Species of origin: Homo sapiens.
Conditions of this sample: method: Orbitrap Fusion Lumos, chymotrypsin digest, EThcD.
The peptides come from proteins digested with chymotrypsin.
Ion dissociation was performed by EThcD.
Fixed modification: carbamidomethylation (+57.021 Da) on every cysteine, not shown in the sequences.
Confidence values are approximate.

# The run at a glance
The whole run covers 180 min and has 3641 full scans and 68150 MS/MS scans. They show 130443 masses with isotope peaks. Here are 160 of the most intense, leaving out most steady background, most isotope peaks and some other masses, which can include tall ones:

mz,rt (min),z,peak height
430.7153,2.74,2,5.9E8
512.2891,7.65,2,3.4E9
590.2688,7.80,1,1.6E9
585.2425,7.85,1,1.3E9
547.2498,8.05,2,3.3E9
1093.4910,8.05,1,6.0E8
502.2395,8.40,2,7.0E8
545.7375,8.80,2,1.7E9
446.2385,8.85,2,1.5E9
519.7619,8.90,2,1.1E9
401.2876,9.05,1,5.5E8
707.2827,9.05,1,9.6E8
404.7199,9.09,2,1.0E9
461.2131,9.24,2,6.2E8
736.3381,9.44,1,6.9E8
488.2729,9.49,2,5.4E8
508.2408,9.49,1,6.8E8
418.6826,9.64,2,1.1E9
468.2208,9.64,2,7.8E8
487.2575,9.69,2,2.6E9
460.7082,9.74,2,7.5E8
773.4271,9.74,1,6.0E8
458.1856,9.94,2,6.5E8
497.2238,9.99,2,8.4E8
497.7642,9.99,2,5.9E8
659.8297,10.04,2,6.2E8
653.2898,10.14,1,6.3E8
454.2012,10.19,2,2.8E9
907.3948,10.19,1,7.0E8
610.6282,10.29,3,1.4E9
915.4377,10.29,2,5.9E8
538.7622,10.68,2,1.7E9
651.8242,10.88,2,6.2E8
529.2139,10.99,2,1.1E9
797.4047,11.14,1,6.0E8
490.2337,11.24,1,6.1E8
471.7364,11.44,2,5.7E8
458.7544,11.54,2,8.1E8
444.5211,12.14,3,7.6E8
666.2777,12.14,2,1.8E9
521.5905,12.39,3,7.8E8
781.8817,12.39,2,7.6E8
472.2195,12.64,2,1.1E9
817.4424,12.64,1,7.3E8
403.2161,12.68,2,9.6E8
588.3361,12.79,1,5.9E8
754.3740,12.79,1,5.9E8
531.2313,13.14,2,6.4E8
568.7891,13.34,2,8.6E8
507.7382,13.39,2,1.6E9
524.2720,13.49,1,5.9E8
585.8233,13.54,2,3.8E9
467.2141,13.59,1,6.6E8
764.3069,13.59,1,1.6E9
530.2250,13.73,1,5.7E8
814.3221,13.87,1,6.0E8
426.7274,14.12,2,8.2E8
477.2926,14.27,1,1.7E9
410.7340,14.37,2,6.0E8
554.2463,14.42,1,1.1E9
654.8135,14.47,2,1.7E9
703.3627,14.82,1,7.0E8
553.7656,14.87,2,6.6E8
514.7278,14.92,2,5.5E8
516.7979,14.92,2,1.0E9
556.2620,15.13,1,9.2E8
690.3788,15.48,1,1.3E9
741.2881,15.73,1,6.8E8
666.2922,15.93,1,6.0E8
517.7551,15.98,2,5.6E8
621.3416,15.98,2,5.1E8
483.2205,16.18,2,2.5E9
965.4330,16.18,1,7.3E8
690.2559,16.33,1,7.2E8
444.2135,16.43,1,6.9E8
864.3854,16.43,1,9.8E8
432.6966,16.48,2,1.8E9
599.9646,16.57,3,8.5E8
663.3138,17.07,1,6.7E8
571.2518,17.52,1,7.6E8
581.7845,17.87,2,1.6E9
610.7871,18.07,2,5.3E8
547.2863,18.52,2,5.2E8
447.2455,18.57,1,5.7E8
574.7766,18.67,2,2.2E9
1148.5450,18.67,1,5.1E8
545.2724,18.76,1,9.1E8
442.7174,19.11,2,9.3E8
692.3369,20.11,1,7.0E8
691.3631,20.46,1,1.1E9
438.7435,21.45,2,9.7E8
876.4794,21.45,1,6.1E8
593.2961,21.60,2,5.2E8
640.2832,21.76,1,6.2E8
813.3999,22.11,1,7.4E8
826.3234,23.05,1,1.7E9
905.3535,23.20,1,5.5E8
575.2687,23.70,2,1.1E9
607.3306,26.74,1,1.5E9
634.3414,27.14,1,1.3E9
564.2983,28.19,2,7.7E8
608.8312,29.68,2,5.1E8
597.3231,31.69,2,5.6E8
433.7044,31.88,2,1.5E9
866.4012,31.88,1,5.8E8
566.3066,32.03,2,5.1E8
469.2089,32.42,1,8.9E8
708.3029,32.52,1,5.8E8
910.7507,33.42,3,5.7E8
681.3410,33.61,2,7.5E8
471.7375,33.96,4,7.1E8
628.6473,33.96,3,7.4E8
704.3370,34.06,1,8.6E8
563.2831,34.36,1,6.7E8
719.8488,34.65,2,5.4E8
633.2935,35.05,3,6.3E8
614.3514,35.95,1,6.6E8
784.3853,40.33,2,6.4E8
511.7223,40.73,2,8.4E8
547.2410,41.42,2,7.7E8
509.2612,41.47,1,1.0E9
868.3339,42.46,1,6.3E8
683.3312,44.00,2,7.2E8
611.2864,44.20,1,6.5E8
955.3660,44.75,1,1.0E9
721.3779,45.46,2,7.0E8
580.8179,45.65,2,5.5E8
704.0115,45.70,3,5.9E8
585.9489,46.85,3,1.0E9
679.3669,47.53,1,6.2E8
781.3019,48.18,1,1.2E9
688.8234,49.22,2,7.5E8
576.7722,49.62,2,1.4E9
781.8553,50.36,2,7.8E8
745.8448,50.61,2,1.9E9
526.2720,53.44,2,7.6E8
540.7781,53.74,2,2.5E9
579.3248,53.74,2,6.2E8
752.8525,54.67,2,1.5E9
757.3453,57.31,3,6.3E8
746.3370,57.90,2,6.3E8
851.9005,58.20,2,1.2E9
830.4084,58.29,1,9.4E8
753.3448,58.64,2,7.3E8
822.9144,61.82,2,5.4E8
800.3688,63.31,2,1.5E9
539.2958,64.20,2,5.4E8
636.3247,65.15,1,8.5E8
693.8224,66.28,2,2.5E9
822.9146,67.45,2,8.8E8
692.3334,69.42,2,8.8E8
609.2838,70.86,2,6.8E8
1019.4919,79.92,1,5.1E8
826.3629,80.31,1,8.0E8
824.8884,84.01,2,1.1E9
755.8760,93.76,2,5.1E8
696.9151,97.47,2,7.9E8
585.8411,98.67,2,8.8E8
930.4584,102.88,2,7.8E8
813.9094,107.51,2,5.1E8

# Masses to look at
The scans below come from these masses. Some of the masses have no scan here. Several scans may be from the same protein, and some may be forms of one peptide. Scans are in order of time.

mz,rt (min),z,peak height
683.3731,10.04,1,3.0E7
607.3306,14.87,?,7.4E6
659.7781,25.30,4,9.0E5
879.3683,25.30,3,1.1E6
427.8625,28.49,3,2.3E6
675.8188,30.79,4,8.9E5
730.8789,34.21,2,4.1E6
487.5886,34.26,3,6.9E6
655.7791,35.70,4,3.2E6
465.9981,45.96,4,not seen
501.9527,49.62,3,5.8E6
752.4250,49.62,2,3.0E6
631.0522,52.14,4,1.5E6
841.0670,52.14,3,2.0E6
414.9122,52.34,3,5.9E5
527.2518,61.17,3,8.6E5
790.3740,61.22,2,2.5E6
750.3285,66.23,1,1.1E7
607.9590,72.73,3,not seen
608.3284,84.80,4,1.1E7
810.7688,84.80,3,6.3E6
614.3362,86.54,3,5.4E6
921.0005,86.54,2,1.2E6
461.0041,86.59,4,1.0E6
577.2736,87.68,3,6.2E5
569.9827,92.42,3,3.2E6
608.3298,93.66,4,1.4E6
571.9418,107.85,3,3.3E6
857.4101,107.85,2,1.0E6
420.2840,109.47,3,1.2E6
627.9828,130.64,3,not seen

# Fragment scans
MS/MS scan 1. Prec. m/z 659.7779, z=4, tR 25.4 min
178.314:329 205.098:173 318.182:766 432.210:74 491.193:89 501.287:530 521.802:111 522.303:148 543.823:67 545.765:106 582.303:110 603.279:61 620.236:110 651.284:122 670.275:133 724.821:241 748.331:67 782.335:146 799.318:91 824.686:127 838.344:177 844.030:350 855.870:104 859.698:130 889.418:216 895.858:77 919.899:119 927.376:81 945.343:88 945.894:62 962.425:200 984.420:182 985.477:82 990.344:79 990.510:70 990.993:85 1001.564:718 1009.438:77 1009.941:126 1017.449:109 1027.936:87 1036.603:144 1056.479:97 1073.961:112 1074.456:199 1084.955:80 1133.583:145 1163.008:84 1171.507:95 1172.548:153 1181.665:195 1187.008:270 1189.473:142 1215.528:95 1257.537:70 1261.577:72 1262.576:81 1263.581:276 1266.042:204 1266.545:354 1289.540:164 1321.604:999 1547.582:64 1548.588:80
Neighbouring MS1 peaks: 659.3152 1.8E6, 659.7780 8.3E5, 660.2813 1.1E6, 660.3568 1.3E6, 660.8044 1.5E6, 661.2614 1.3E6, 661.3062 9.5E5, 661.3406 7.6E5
Peaks accounted for: y16++ 1017.449; z5 670.275; z6 799.318; z7 927.376; z8 1074.456; z9 1189.473; z12 1547.582; z13++ 838.344; z14++ 895.858; z16++ 1009.438; z17++ 1073.961; z19++ 1187.008; c4 491.193; c5 620.236; c6 748.331; c8 962.425; c9++ 545.765; c10++ 603.279; c12++ 724.821; c13++ 782.335; c14++ 855.870; c15++ 919.899; c16++ 984.420; c17++ 1027.936; c18++ 1084.955; c19++ 1163.008; c20+++ 824.686; z12+H 1548.588; b10-NH3 1171.507; z16++ iso1 1009.941
Top candidate: CSEPEKVDKDNEDFQESNRM[Oxidation]Y
Assignment confidence: near certain
From: Ceruloplasmin (CP, P00450)

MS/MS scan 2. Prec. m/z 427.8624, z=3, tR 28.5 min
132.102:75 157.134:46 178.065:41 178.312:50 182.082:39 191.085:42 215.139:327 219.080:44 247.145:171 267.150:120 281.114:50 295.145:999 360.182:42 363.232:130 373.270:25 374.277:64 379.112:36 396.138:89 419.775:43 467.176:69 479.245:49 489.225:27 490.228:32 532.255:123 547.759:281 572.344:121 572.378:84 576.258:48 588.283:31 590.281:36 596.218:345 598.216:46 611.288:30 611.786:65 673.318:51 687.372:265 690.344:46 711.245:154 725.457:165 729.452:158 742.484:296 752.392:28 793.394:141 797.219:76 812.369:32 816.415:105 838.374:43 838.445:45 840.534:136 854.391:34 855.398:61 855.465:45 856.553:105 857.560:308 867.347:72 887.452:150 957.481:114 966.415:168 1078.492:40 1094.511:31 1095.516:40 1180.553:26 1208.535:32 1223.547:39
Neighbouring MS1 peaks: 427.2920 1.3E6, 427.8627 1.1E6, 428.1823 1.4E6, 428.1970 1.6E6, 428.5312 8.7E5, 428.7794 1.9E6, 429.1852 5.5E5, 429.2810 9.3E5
Peaks accounted for: y8++ 532.255; z4 572.344; z5 687.372; z6 816.415; z7 887.452; b2 219.080; b3 379.112; c3 396.138; c4 467.176; c5 596.218; c6 711.245; c7 867.347; c8 966.415; c9 1094.511; c9++ 547.759; a2 191.085; c9 iso1 1095.516
Top candidate: SMCAEDRVKW
Assignment confidence: near certain
From: Ceruloplasmin (CP, P00450)

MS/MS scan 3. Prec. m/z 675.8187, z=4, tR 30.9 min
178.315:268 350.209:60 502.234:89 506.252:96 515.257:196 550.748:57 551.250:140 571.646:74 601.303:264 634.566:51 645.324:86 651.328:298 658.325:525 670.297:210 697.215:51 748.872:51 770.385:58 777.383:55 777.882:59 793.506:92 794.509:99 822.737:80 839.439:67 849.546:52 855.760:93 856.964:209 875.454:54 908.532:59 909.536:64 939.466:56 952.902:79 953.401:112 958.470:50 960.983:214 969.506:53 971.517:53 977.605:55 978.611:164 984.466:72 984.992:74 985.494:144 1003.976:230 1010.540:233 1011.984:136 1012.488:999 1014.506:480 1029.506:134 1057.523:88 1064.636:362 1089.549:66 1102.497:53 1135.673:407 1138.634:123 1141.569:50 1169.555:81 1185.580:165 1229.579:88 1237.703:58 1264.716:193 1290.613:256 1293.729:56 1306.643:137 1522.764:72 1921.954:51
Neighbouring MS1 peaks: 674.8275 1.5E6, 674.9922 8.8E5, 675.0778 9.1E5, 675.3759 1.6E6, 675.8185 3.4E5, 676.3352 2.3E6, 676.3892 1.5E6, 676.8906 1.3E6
Peaks accounted for: none
Top candidate: no confident match

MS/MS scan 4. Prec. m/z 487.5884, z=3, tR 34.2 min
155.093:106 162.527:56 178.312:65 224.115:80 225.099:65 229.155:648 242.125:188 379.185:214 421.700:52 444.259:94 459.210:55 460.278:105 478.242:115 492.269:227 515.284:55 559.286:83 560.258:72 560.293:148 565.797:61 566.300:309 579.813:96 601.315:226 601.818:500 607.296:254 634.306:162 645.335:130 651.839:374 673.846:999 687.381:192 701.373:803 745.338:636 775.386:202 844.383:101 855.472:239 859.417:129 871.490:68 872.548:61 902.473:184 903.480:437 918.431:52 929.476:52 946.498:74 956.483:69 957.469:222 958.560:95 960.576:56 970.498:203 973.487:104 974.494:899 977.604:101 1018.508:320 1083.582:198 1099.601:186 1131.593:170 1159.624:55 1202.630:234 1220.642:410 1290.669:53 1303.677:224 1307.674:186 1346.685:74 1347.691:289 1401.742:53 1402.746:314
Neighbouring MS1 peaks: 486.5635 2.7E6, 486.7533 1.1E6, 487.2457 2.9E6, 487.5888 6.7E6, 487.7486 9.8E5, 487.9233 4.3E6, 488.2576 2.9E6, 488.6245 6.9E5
Peaks accounted for: y5 460.278; y9 871.490; y11 1099.601; z5 444.259; z6 559.286; z7 687.381; z9 855.472; z10 970.498; z11 1083.582; z12 1220.642; z13 1307.674; b2 225.099; c1 155.093; c2 242.125; c3 379.185; c4 492.269; c5 607.296; c7 775.386; c8 903.480; c9 1018.508; c10 1131.593; c10++ 566.300; c11 1202.630; c11++ 601.818; c12++ 645.335; c13 1346.685; c13++ 673.846; z6+H 560.293; c8-H 902.473
Top candidate: HSHIDAPKDIASGL
Assignment confidence: near certain
From: Ceruloplasmin (CP, P00450)

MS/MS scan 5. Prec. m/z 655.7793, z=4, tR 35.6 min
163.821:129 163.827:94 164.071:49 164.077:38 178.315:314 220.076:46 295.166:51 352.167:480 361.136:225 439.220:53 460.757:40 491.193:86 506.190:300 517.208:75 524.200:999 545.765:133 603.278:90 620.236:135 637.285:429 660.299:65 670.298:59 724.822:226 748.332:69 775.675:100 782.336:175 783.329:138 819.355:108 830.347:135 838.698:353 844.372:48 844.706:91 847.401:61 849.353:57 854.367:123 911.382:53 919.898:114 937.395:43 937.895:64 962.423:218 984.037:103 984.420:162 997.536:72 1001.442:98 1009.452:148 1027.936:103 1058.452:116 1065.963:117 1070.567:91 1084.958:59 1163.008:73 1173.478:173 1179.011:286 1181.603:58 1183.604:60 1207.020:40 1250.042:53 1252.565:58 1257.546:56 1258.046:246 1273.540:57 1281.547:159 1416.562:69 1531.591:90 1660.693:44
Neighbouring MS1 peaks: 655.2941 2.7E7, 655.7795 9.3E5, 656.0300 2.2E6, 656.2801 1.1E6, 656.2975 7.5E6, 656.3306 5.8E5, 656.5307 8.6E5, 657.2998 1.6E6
Against scan 1, the neutral mass is about 15.99 Da lighter. Shared peaks include that scan's c10++, c12++, c13++, c15++, c16++, c17++, c18++ and c19++. Shifted by that mass, divided by the ion's charge: that scan's c20+++ to 819.355, y16++ to 1009.452, z6 to 783.329, z7 to 911.382, z8 to 1058.452.
Peaks accounted for: y5 670.298; y16++ 1009.452; z6 783.329; z7 911.382; z8 1058.452; z9 1173.478; z11 1416.562; z12 1531.591; z13++ 830.347; z15++ 937.395; z16++ 1001.442; z17++ 1065.963; z19++ 1179.011; c4 491.193; c5 620.236; c6 748.332; c7 847.401; c8 962.423; c9++ 545.765; c10++ 603.278; c11++ 660.299; c12++ 724.822; c13++ 782.336; c15++ 919.898; c16++ 984.420; c17++ 1027.936; c18++ 1084.958; c19++ 1163.008; c19+++ 775.675; c20+++ 819.355; y1-H2O 164.071; z13+H 1660.693; a2 220.076; int. NEDF 506.190; z15++ iso1 937.895
Top candidate: CSEPEKVDKDNEDFQESNRMY
Assignment confidence: near certain
From: Ceruloplasmin (CP, P00450)

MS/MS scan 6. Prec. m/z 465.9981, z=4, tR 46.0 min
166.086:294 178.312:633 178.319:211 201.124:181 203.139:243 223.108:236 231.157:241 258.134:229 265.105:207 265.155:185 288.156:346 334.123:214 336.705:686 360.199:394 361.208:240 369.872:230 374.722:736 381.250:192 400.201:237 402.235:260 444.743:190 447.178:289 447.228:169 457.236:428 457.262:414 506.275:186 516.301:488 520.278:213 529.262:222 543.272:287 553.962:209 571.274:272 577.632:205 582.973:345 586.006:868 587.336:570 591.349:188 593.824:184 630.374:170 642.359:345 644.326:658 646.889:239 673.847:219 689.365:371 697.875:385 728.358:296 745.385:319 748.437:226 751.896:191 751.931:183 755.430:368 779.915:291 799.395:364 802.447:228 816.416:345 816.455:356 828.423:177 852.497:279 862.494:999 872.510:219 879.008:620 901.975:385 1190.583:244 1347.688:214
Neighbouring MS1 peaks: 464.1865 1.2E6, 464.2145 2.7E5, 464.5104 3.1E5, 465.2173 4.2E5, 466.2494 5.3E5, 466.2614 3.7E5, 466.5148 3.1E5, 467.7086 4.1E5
Peaks accounted for: z11 1190.583; z12++ 673.847; z13++ 751.896; z14++ 816.416; c2 231.157; c3 360.199; c4 516.301; c5++ 336.705; c7++ 444.743; c10++ 593.824; c13++ 779.915; c13+++ 520.278; c14+++ 553.962; c15+++ 582.973; y2-H2O 201.124; z12+H 1347.688
Top candidate: RGERRDTANLFPQTSL
Assignment confidence: near certain
From: Ceruloplasmin (CP, P00450)

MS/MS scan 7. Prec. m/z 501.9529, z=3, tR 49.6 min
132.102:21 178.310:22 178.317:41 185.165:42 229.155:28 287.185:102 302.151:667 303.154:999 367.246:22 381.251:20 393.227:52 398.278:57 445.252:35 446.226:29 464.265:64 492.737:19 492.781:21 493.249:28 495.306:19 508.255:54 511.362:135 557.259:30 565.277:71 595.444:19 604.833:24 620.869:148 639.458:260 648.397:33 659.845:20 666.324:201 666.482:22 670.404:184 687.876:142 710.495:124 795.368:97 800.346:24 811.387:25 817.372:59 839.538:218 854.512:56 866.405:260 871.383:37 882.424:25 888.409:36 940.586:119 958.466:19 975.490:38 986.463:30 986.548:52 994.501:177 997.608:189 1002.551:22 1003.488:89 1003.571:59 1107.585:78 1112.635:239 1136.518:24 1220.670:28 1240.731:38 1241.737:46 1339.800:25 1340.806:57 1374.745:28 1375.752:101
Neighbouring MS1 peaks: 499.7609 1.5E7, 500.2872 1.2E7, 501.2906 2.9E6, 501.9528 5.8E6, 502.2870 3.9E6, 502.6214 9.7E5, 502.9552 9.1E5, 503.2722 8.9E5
Peaks accounted for: y7 811.387; y8 882.424; y12+++ 445.252; z3 393.227; z4 508.255; z5 565.277; z6 666.324; z7 795.368; z8 866.405; z9 994.501; z10 1107.585; z11 1220.670; z13 1374.745; z13++ 687.876; b4 381.251; c4 398.278; c5 511.362; c6 639.458; c7 710.495; c8 839.538; c9 940.586; c10 997.608; c11 1112.635; c12 1240.731; c12++ 620.869; c13 1339.800; c13++ 670.404; z13+H 1375.752; c12 iso1 1241.737
Top candidate: LGPIIKAETGDKVY
Assignment confidence: near certain
From: Ceruloplasmin (CP, P00450)

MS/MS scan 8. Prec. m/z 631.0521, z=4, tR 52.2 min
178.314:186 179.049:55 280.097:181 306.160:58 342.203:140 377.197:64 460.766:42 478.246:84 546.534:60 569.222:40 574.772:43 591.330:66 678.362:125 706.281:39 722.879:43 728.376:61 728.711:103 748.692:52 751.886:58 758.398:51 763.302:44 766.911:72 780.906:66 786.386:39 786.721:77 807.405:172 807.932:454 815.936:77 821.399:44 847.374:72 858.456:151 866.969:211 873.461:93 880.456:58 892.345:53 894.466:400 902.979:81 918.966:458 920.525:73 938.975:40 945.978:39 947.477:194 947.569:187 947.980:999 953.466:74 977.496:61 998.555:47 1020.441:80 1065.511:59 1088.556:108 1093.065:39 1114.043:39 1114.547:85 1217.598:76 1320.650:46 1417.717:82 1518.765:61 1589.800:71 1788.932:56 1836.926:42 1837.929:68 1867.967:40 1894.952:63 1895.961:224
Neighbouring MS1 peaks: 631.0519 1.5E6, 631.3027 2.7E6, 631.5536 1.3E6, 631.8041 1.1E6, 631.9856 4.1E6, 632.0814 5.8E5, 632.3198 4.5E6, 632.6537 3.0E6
Peaks accounted for: z7 847.374; z13++ 751.886; z14++ 815.936; z15++ 880.456; z17++ 977.496; z20++ 1114.043; c5 569.222; c6 706.281; c7 763.302; c8 892.345; c9 1020.441; c10++ 574.772; c14++ 780.906; c17++ 953.466; c19++ 1065.511; c20+++ 748.692; c21+++ 786.386; b15-NH3++ 821.399; c21+++ iso1 786.721; z20++ iso1 1114.547
Top candidate: DYASDHGEKKLISVDTEHSNIY
Assignment confidence: very likely
From: Ceruloplasmin (CP, P00450)

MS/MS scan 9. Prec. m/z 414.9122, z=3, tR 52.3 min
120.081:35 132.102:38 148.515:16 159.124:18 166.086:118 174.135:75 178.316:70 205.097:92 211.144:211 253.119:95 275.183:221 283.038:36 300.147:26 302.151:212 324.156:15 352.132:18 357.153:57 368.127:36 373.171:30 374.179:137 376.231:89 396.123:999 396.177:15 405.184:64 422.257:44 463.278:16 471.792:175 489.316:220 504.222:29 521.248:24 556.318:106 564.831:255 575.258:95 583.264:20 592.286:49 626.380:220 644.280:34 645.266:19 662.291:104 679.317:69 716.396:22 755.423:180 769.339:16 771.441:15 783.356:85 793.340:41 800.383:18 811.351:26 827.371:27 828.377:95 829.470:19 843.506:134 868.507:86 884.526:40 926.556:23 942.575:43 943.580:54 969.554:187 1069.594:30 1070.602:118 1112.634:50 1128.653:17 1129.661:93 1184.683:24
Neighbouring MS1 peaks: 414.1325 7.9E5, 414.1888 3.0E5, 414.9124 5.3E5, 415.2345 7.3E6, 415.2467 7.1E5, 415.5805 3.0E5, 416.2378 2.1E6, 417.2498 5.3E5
Peaks accounted for: y1 132.102; y6 771.441; y7 884.526; z5 626.380; z6 755.423; z7 868.507; z8 969.554; z9 1070.602; b8++ 463.278; b9++ 556.318; c1 174.135; c2 275.183; c3 376.231; c4 489.316; c7 843.506; c7++ 422.257; c8 942.575; c8++ 471.792; c9 1128.653; c9++ 564.831; y9-NH3 1069.594
Top candidate: RTTIEKPVWL
Assignment confidence: near certain
From: Ceruloplasmin (CP, P00450)

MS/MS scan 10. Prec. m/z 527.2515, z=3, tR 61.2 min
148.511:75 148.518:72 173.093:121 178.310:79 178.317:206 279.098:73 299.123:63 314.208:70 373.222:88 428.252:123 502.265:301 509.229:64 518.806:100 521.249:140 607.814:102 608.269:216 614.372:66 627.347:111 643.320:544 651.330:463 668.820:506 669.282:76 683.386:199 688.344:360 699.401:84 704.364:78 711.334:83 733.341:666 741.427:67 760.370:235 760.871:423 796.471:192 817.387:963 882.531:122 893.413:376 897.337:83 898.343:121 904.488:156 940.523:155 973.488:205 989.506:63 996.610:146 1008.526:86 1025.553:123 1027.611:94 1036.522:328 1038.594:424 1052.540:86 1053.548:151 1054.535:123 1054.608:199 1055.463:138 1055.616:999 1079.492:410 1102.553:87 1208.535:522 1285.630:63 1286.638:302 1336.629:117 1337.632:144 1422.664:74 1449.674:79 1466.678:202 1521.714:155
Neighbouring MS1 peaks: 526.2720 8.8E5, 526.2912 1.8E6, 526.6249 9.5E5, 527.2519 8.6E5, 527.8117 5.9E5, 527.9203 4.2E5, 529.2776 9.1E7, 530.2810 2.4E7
Peaks accounted for: y5 704.364; y7 989.506; y9++ 607.814; y10++ 651.330; z3 373.222; z4 502.265; z5 688.344; z6 817.387; z7 973.488; z10 1285.630; z10++ 643.320; b2 279.098; c5 608.269; c7 893.413; c8 1079.492; c9 1208.535; c10 1336.629; c10++ 668.820; c11++ 733.341; z8+H 1102.553; z10+H 1286.638; p-H2O+++ 521.249; c10 iso1 1337.632
Top candidate: DYSPQREWEKEL
Assignment confidence: near certain
From: Ceruloplasmin (CP, P00450)

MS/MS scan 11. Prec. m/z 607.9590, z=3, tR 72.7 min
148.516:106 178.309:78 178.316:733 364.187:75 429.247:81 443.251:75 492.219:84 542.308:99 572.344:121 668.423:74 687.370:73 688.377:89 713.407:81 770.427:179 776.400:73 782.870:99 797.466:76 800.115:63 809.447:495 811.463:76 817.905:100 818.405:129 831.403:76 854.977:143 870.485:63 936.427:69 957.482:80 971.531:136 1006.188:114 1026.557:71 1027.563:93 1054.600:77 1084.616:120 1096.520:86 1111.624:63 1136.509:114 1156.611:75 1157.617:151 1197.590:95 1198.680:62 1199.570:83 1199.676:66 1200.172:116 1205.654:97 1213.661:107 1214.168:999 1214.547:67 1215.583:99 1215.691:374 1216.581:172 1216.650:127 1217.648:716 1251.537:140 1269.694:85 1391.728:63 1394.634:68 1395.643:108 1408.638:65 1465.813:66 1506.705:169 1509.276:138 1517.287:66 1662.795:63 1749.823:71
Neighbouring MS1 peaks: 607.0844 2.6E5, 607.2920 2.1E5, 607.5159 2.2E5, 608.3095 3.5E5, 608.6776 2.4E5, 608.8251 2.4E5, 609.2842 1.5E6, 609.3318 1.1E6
Compared with scan 2, this peptide measures about 540.29 Da heavier. The peaks in common include scan 2's z4 and z5. Shifted by that mass, divided by the ion's charge: that scan's c3 to 936.427 (c9 here), c5 to 1136.509 (c11 here), c6 to 1251.537 (c12 here), c8 to 1506.705 (c14 here), c9++ to 817.905 (c15++ here).
Peaks accounted for: y13++ 782.870; z4 572.344; z5 687.370; z11 1394.634; z14++ 831.403; c5 429.247; c8 776.400; c9 936.427; c11 1136.509; c12 1251.537; c14 1506.705; c15++ 817.905; z5+H 688.377; z11+H 1395.643; z14+H 1662.795; z15+H 1749.823; c15++ iso1 818.405
Top candidate: GSLPGLSM[Oxidation]CAEDRVKW
Assignment confidence: very likely
From: Ceruloplasmin (CP, P00450)

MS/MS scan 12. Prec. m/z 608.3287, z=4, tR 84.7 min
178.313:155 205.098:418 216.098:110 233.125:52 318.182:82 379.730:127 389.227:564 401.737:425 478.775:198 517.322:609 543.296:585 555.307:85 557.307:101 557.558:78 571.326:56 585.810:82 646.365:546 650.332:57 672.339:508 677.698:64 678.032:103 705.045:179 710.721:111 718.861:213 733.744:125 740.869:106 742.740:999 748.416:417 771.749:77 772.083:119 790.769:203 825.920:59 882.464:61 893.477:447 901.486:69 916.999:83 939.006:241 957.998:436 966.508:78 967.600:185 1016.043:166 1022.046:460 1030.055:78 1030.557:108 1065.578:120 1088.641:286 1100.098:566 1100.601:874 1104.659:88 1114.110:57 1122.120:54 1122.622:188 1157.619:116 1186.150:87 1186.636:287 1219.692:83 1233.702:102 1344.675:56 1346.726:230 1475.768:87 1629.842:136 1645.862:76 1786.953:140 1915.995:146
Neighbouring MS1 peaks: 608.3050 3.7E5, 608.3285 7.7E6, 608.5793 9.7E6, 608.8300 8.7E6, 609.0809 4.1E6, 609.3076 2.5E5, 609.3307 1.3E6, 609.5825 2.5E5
Peaks accounted for: y1 205.098; y2 318.182; y5 571.326; y9 967.600; y10 1104.659; y11 1233.702; y15 1645.862; y16++ 901.486; y18++ 1030.055; z5 555.307; z10 1088.641; z12 1346.726; z13 1475.768; z15 1629.842; z16++ 893.477; z17++ 957.998; z18++ 1022.046; z19++ 1100.098; z20+++ 771.749; b2 216.098; b19+++ 705.045; b20+++ 742.740; c2 233.125; c3 389.227; c4 517.322; c5 646.365; c6++ 401.737; c8++ 478.775; c9++ 543.296; c11++ 672.339; c12++ 740.869; c14++ 825.920; c15++ 882.464; c16++ 939.006; c18++ 1016.043; c18+++ 677.698; c19++ 1065.578; c19+++ 710.721; c20++ 1122.120; c20+++ 748.416; z16+H 1786.953; z17+H 1915.995; c18+++ iso1 678.032; z20+++ iso1 772.083; y18++ iso1 1030.557; z19++ iso1 1100.601
Top candidate: TNRKERGPEEEHLGILGPVIW
Assignment confidence: near certain
From: Ceruloplasmin (CP, P00450)

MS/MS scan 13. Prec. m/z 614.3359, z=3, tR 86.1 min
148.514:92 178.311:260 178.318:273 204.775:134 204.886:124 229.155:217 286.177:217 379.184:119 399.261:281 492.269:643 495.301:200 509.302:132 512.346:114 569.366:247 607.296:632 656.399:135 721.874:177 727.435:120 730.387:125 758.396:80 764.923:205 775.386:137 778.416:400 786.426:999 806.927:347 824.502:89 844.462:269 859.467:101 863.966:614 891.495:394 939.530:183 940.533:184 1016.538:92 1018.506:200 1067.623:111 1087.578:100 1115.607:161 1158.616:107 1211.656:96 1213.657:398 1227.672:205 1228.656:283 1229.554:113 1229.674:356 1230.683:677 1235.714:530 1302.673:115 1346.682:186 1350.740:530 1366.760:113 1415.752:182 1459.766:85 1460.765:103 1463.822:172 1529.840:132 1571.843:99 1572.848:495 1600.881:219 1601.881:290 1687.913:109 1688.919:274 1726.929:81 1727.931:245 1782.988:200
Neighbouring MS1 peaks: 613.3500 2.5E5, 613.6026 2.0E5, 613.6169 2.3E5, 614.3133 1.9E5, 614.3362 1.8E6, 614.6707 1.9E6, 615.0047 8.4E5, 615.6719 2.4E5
Compared with scan 4, the neutral mass is about 380.24 Da heavier. Shared peaks include that scan's c3, c4, c5, c7, c9 and c13. Moved by the same mass, divided by the ion's charge: scan 4's c13++ to 863.966 (c17++ here), z5 to 824.502 (z9 here), z6 to 939.530 (z10 here), z7 to 1067.623 (z11 here), z9 to 1235.714 (z13 here).
Peaks accounted for: y2 229.155; y3 286.177; y4 399.261; y5 512.346; y6 569.366; y7 656.399; y8 727.435; y14 1366.760; z9 824.502; z10 939.530; z11 1067.623; z13 1235.714; z14 1350.740; z15 1463.822; z16 1600.881; z17 1687.913; z17++ 844.462; b14++ 721.874; b15++ 778.416; b16++ 806.927; c3 379.184; c4 492.269; c5 607.296; c7 775.386; c9 1018.506; c13 1346.682; c14 1459.766; c14++ 730.387; c15 1572.848; c17 1726.929; c17++ 863.966; z10+H 940.533; z17+H 1688.919; c15-H 1571.843; c14 iso1 1460.765; z16 iso1 1601.881
Top candidate: HSHIDAPKDIASGLIGPL
Assignment confidence: near certain
From: Ceruloplasmin (CP, P00450)

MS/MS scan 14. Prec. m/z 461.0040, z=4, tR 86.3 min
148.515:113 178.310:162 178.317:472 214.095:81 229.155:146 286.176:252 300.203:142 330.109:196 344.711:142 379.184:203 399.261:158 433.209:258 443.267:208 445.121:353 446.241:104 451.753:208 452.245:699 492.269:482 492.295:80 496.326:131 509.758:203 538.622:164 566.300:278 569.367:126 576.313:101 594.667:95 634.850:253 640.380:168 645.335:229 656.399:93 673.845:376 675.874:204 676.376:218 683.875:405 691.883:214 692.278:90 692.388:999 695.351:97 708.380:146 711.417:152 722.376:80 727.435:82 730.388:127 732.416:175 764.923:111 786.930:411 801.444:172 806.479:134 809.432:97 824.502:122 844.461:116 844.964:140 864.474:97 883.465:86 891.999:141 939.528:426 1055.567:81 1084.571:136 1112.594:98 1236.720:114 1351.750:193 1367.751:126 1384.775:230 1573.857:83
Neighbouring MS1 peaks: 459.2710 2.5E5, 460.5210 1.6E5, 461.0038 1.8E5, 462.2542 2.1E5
The same neutral mass as scan 13, at another charge and at about the same time. Recurring here: scan 13's y3, y4, y6, y7, y8, z9, z10 and z17++.
Peaks accounted for: y2 229.155; y3 286.176; y4 399.261; y6 569.367; y7 656.399; y8 727.435; z5 496.326; z7 640.380; z8 711.417; z9 824.502; z10 939.528; z14++ 675.874; z15++ 732.416; z17++ 844.461; c3 379.184; c4 492.269; c8++ 452.245; c9++ 509.758; c10++ 566.300; c12++ 645.335; c13++ 673.845; c14++ 730.388; c15++ 786.930; c17+++ 576.313; z13+H 1236.720; z14+H 1351.750; z14++ iso1 676.376; z17++ iso1 844.964
Top candidate: HSHIDAPKDIASGLIGPL
Assignment confidence: near certain
From: Ceruloplasmin (CP, P00450)

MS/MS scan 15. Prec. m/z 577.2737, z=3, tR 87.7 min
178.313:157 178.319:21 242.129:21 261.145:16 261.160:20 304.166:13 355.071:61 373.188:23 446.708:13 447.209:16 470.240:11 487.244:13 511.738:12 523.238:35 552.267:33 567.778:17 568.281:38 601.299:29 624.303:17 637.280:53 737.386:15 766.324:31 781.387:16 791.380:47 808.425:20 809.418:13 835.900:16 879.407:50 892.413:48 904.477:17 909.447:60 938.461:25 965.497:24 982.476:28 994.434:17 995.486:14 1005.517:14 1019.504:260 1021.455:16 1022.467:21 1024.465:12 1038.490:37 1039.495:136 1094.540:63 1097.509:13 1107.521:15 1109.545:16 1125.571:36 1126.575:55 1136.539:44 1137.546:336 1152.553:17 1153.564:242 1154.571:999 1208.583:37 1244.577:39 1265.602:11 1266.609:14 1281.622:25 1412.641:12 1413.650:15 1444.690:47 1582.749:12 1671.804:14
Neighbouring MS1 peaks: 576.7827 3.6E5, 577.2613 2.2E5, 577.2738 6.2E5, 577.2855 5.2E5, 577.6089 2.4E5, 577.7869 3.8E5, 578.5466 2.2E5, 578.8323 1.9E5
Peaks accounted for: y11 1281.622; z4 487.244; z5 624.303; z6 737.386; z8 965.497; z9 1094.540; z10 1208.583; z11 1265.602; z12 1412.641; c5 523.238; c6 637.280; c7 766.324; c8 879.407; c9 994.434; c10 1107.521; c11 1244.577; c13 1444.690; c14++ 791.380; z11+H 1266.609; z12+H 1413.650
Top candidate: LMGM[Oxidation]GNEIDLHTVHF
Assignment confidence: near certain
From: Ceruloplasmin (CP, P00450)

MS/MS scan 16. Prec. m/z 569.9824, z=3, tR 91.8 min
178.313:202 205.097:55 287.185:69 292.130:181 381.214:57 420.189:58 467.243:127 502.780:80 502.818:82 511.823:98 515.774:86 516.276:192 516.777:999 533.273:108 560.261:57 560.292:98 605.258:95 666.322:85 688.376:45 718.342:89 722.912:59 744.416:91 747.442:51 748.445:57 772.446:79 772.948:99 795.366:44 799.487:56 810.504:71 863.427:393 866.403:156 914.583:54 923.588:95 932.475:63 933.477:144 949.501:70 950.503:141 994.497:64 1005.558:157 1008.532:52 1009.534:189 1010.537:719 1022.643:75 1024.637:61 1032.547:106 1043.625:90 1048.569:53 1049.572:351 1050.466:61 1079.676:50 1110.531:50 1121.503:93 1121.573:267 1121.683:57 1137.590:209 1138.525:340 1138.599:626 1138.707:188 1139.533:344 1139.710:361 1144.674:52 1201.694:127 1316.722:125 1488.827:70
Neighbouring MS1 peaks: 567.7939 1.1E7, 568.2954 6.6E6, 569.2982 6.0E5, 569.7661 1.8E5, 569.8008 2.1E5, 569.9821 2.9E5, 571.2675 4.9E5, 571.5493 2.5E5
Against scan 7, the neutral mass is about 204.09 Da heavier. The peaks in common include that scan's z6, z7, z8 and z9. Shifted by that mass: that scan's c7 to 914.583 (c9 here), c8 to 1043.625 (c10 here), c9 to 1144.674 (c11 here), c10 to 1201.694 (c12 here), c11 to 1316.722 (c13 here).
Peaks accounted for: z6 666.322; z7 795.366; z8 866.403; z9 994.497; z14++ 744.416; b2 205.097; c9 914.583; c10 1043.625; c11 1144.674; c12 1201.694; c13 1316.722; c14++ 722.912; c15++ 772.446; z14+H 1488.827; c15++ iso1 772.948
Top candidate: GFLGPIIKAETGDKVY
Assignment confidence: very likely
From: Ceruloplasmin (CP, P00450)

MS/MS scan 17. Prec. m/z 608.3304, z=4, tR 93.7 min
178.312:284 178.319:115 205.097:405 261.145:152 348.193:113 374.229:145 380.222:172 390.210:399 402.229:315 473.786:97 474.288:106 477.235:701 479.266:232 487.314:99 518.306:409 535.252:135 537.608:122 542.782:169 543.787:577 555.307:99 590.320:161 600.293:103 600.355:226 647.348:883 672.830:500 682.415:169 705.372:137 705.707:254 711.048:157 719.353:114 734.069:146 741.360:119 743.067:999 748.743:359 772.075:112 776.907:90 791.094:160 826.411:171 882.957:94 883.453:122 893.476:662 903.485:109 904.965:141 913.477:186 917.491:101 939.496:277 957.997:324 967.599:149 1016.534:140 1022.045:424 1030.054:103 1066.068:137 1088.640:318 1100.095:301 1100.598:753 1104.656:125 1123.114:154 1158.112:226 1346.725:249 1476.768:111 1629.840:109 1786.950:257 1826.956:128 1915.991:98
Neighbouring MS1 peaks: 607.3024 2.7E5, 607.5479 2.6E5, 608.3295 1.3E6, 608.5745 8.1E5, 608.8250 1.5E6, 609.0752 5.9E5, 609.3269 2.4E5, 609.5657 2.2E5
Same precursor as scan 12, but 9 min later. The peaks in common include that scan's z5, z10, z12, z15, z16++, z17++, z18++ and z19++.
Peaks accounted for: y1 205.097; y9 967.599; y10 1104.656; y18++ 1030.054; z5 555.307; z10 1088.640; z12 1346.725; z15 1629.840; z16++ 893.476; z17++ 957.997; z18++ 1022.045; z19++ 1100.095; z13+H 1476.768; z16+H 1786.950; z17+H 1915.991; z19++ iso1 1100.598
Top candidate: TNRKERGPEEEHLGILGPVIW
Assignment confidence: near certain
From: Ceruloplasmin (CP, P00450)

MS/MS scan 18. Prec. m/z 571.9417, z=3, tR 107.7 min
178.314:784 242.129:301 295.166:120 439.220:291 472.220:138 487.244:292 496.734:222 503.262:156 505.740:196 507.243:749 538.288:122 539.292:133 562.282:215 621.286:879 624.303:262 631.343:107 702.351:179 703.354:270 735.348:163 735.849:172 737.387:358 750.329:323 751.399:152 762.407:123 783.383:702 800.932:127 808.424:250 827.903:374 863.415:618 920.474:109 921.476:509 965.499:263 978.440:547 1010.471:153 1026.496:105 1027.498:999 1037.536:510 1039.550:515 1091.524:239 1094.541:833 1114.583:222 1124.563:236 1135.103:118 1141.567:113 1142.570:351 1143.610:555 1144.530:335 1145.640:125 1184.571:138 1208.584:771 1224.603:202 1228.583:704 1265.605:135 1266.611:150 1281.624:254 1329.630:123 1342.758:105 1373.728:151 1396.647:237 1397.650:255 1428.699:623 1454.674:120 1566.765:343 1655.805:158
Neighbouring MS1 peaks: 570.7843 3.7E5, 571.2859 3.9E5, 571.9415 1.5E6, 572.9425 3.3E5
Relative to scan 15, the neutral mass is about 16.00 Da lighter. Recurring here: scan 15's y11, z4, z5, z6, z8, z9, z10 and z11. Moved by the same mass: scan 15's c5 to 507.243, c6 to 621.286, c7 to 750.329, c8 to 863.415, c9 to 978.440.
Peaks accounted for: y4 503.262; y10 1224.603; y11 1281.624; y13++ 735.348; z4 487.244; z5 624.303; z6 737.387; z8 965.499; z9 1094.541; z10 1208.584; z11 1265.605; z12 1396.647; c5 507.243; c6 621.286; c7 750.329; c8 863.415; c9 978.440; c10 1091.524; c11 1228.583; c12 1329.630; c13 1428.699; c14++ 783.383; z11+H 1266.611; z12+H 1397.650; z13+H 1454.674; y13++ iso1 735.849
Top candidate: LMGMGNEIDLHTVHF
Assignment confidence: near certain
From: Ceruloplasmin (CP, P00450)

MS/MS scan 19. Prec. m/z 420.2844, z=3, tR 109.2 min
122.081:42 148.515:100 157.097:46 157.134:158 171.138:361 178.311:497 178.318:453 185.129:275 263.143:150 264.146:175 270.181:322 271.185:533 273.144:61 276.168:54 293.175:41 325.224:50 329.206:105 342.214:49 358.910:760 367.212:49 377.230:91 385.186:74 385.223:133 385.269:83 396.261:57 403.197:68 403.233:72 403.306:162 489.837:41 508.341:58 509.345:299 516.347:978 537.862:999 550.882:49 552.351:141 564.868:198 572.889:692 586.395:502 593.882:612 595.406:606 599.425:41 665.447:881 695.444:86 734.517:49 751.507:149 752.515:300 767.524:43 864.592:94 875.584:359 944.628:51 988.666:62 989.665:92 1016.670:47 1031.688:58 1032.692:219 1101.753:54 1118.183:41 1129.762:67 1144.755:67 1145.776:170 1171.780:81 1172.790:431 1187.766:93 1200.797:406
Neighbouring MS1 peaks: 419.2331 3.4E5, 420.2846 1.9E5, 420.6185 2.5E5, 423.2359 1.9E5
Peaks accounted for: y6 767.524; y9++ 537.862; y9+++ 358.910; z3 385.269; z5 595.406; z6 751.507; z10 1171.780; z10++ 586.395; b2 185.129; c5 509.345; c6 665.447; c8 875.584; c9 1031.688; c9++ 516.347; c10++ 572.889; z6+H 752.515; z10+H 1172.790; c5-H 508.341; a2 157.134
Top candidate: ALPLPRLPRIL
Assignment confidence: very likely
From: Putative chemokine-related protein FP248 (FP248, Q71RG6)

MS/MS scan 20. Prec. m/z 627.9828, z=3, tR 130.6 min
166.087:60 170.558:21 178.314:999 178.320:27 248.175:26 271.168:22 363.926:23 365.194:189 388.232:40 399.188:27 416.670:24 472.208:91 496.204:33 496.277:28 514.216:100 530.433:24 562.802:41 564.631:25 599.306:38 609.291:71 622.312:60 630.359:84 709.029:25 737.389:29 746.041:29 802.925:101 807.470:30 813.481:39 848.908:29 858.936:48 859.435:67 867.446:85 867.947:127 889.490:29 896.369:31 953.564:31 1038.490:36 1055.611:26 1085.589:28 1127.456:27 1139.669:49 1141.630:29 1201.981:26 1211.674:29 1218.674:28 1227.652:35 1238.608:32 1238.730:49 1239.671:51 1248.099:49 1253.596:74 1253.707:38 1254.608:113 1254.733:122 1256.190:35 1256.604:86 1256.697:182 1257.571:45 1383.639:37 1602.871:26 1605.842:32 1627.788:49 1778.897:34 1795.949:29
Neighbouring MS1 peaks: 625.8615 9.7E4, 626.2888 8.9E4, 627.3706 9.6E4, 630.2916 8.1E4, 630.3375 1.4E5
Peaks accounted for: none
Top candidate: unidentified

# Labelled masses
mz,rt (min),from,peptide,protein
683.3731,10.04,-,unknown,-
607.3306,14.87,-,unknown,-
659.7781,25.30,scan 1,CSEPEKVDKDNEDFQESNRM[Oxidation]Y,CP
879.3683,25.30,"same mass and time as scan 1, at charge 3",CSEPEKVDKDNEDFQESNRM[Oxidation]Y,CP
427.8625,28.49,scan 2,SMCAEDRVKW,CP
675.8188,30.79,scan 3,unknown,-
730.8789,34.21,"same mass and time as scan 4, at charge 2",HSHIDAPKDIASGL,CP
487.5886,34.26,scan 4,HSHIDAPKDIASGL,CP
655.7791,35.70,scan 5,CSEPEKVDKDNEDFQESNRMY,CP
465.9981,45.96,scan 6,RGERRDTANLFPQTSL,CP
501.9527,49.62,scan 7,LGPIIKAETGDKVY,CP
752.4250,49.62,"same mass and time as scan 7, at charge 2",LGPIIKAETGDKVY,CP
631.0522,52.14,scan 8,DYASDHGEKKLISVDTEHSNIY,CP
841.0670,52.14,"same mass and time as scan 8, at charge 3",DYASDHGEKKLISVDTEHSNIY,CP
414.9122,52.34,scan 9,RTTIEKPVWL,CP
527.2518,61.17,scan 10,DYSPQREWEKEL,CP
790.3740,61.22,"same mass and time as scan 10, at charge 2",DYSPQREWEKEL,CP
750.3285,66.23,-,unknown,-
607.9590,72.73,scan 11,GSLPGLSM[Oxidation]CAEDRVKW,CP
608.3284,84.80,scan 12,TNRKERGPEEEHLGILGPVIW,CP
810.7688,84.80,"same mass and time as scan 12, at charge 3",TNRKERGPEEEHLGILGPVIW,CP
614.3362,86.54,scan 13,HSHIDAPKDIASGLIGPL,CP
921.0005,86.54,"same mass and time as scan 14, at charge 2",HSHIDAPKDIASGLIGPL,CP
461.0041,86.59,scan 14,HSHIDAPKDIASGLIGPL,CP
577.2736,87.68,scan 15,LMGM[Oxidation]GNEIDLHTVHF,CP
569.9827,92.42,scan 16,GFLGPIIKAETGDKVY,CP
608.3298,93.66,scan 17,TNRKERGPEEEHLGILGPVIW,CP
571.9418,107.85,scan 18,LMGMGNEIDLHTVHF,CP
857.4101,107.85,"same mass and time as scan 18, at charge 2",LMGMGNEIDLHTVHF,CP
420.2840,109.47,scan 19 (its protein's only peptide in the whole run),ALPLPRLPRIL,FP248 (rests on one peptide)
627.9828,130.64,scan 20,unknown,-

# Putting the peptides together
- Scans 1, 2, 4, 5, 6, 7, 8, 9, 10, 11, 12, 13, 14, 15, 16, 17 and 18: 13 peptides of Ceruloplasmin (CP, P00450). These scans cover residues 34-55, 81-106, 180-197, 240-260, 268-283, 434-454, 668-683, 744-755 and 984-998 of its 1065 residues.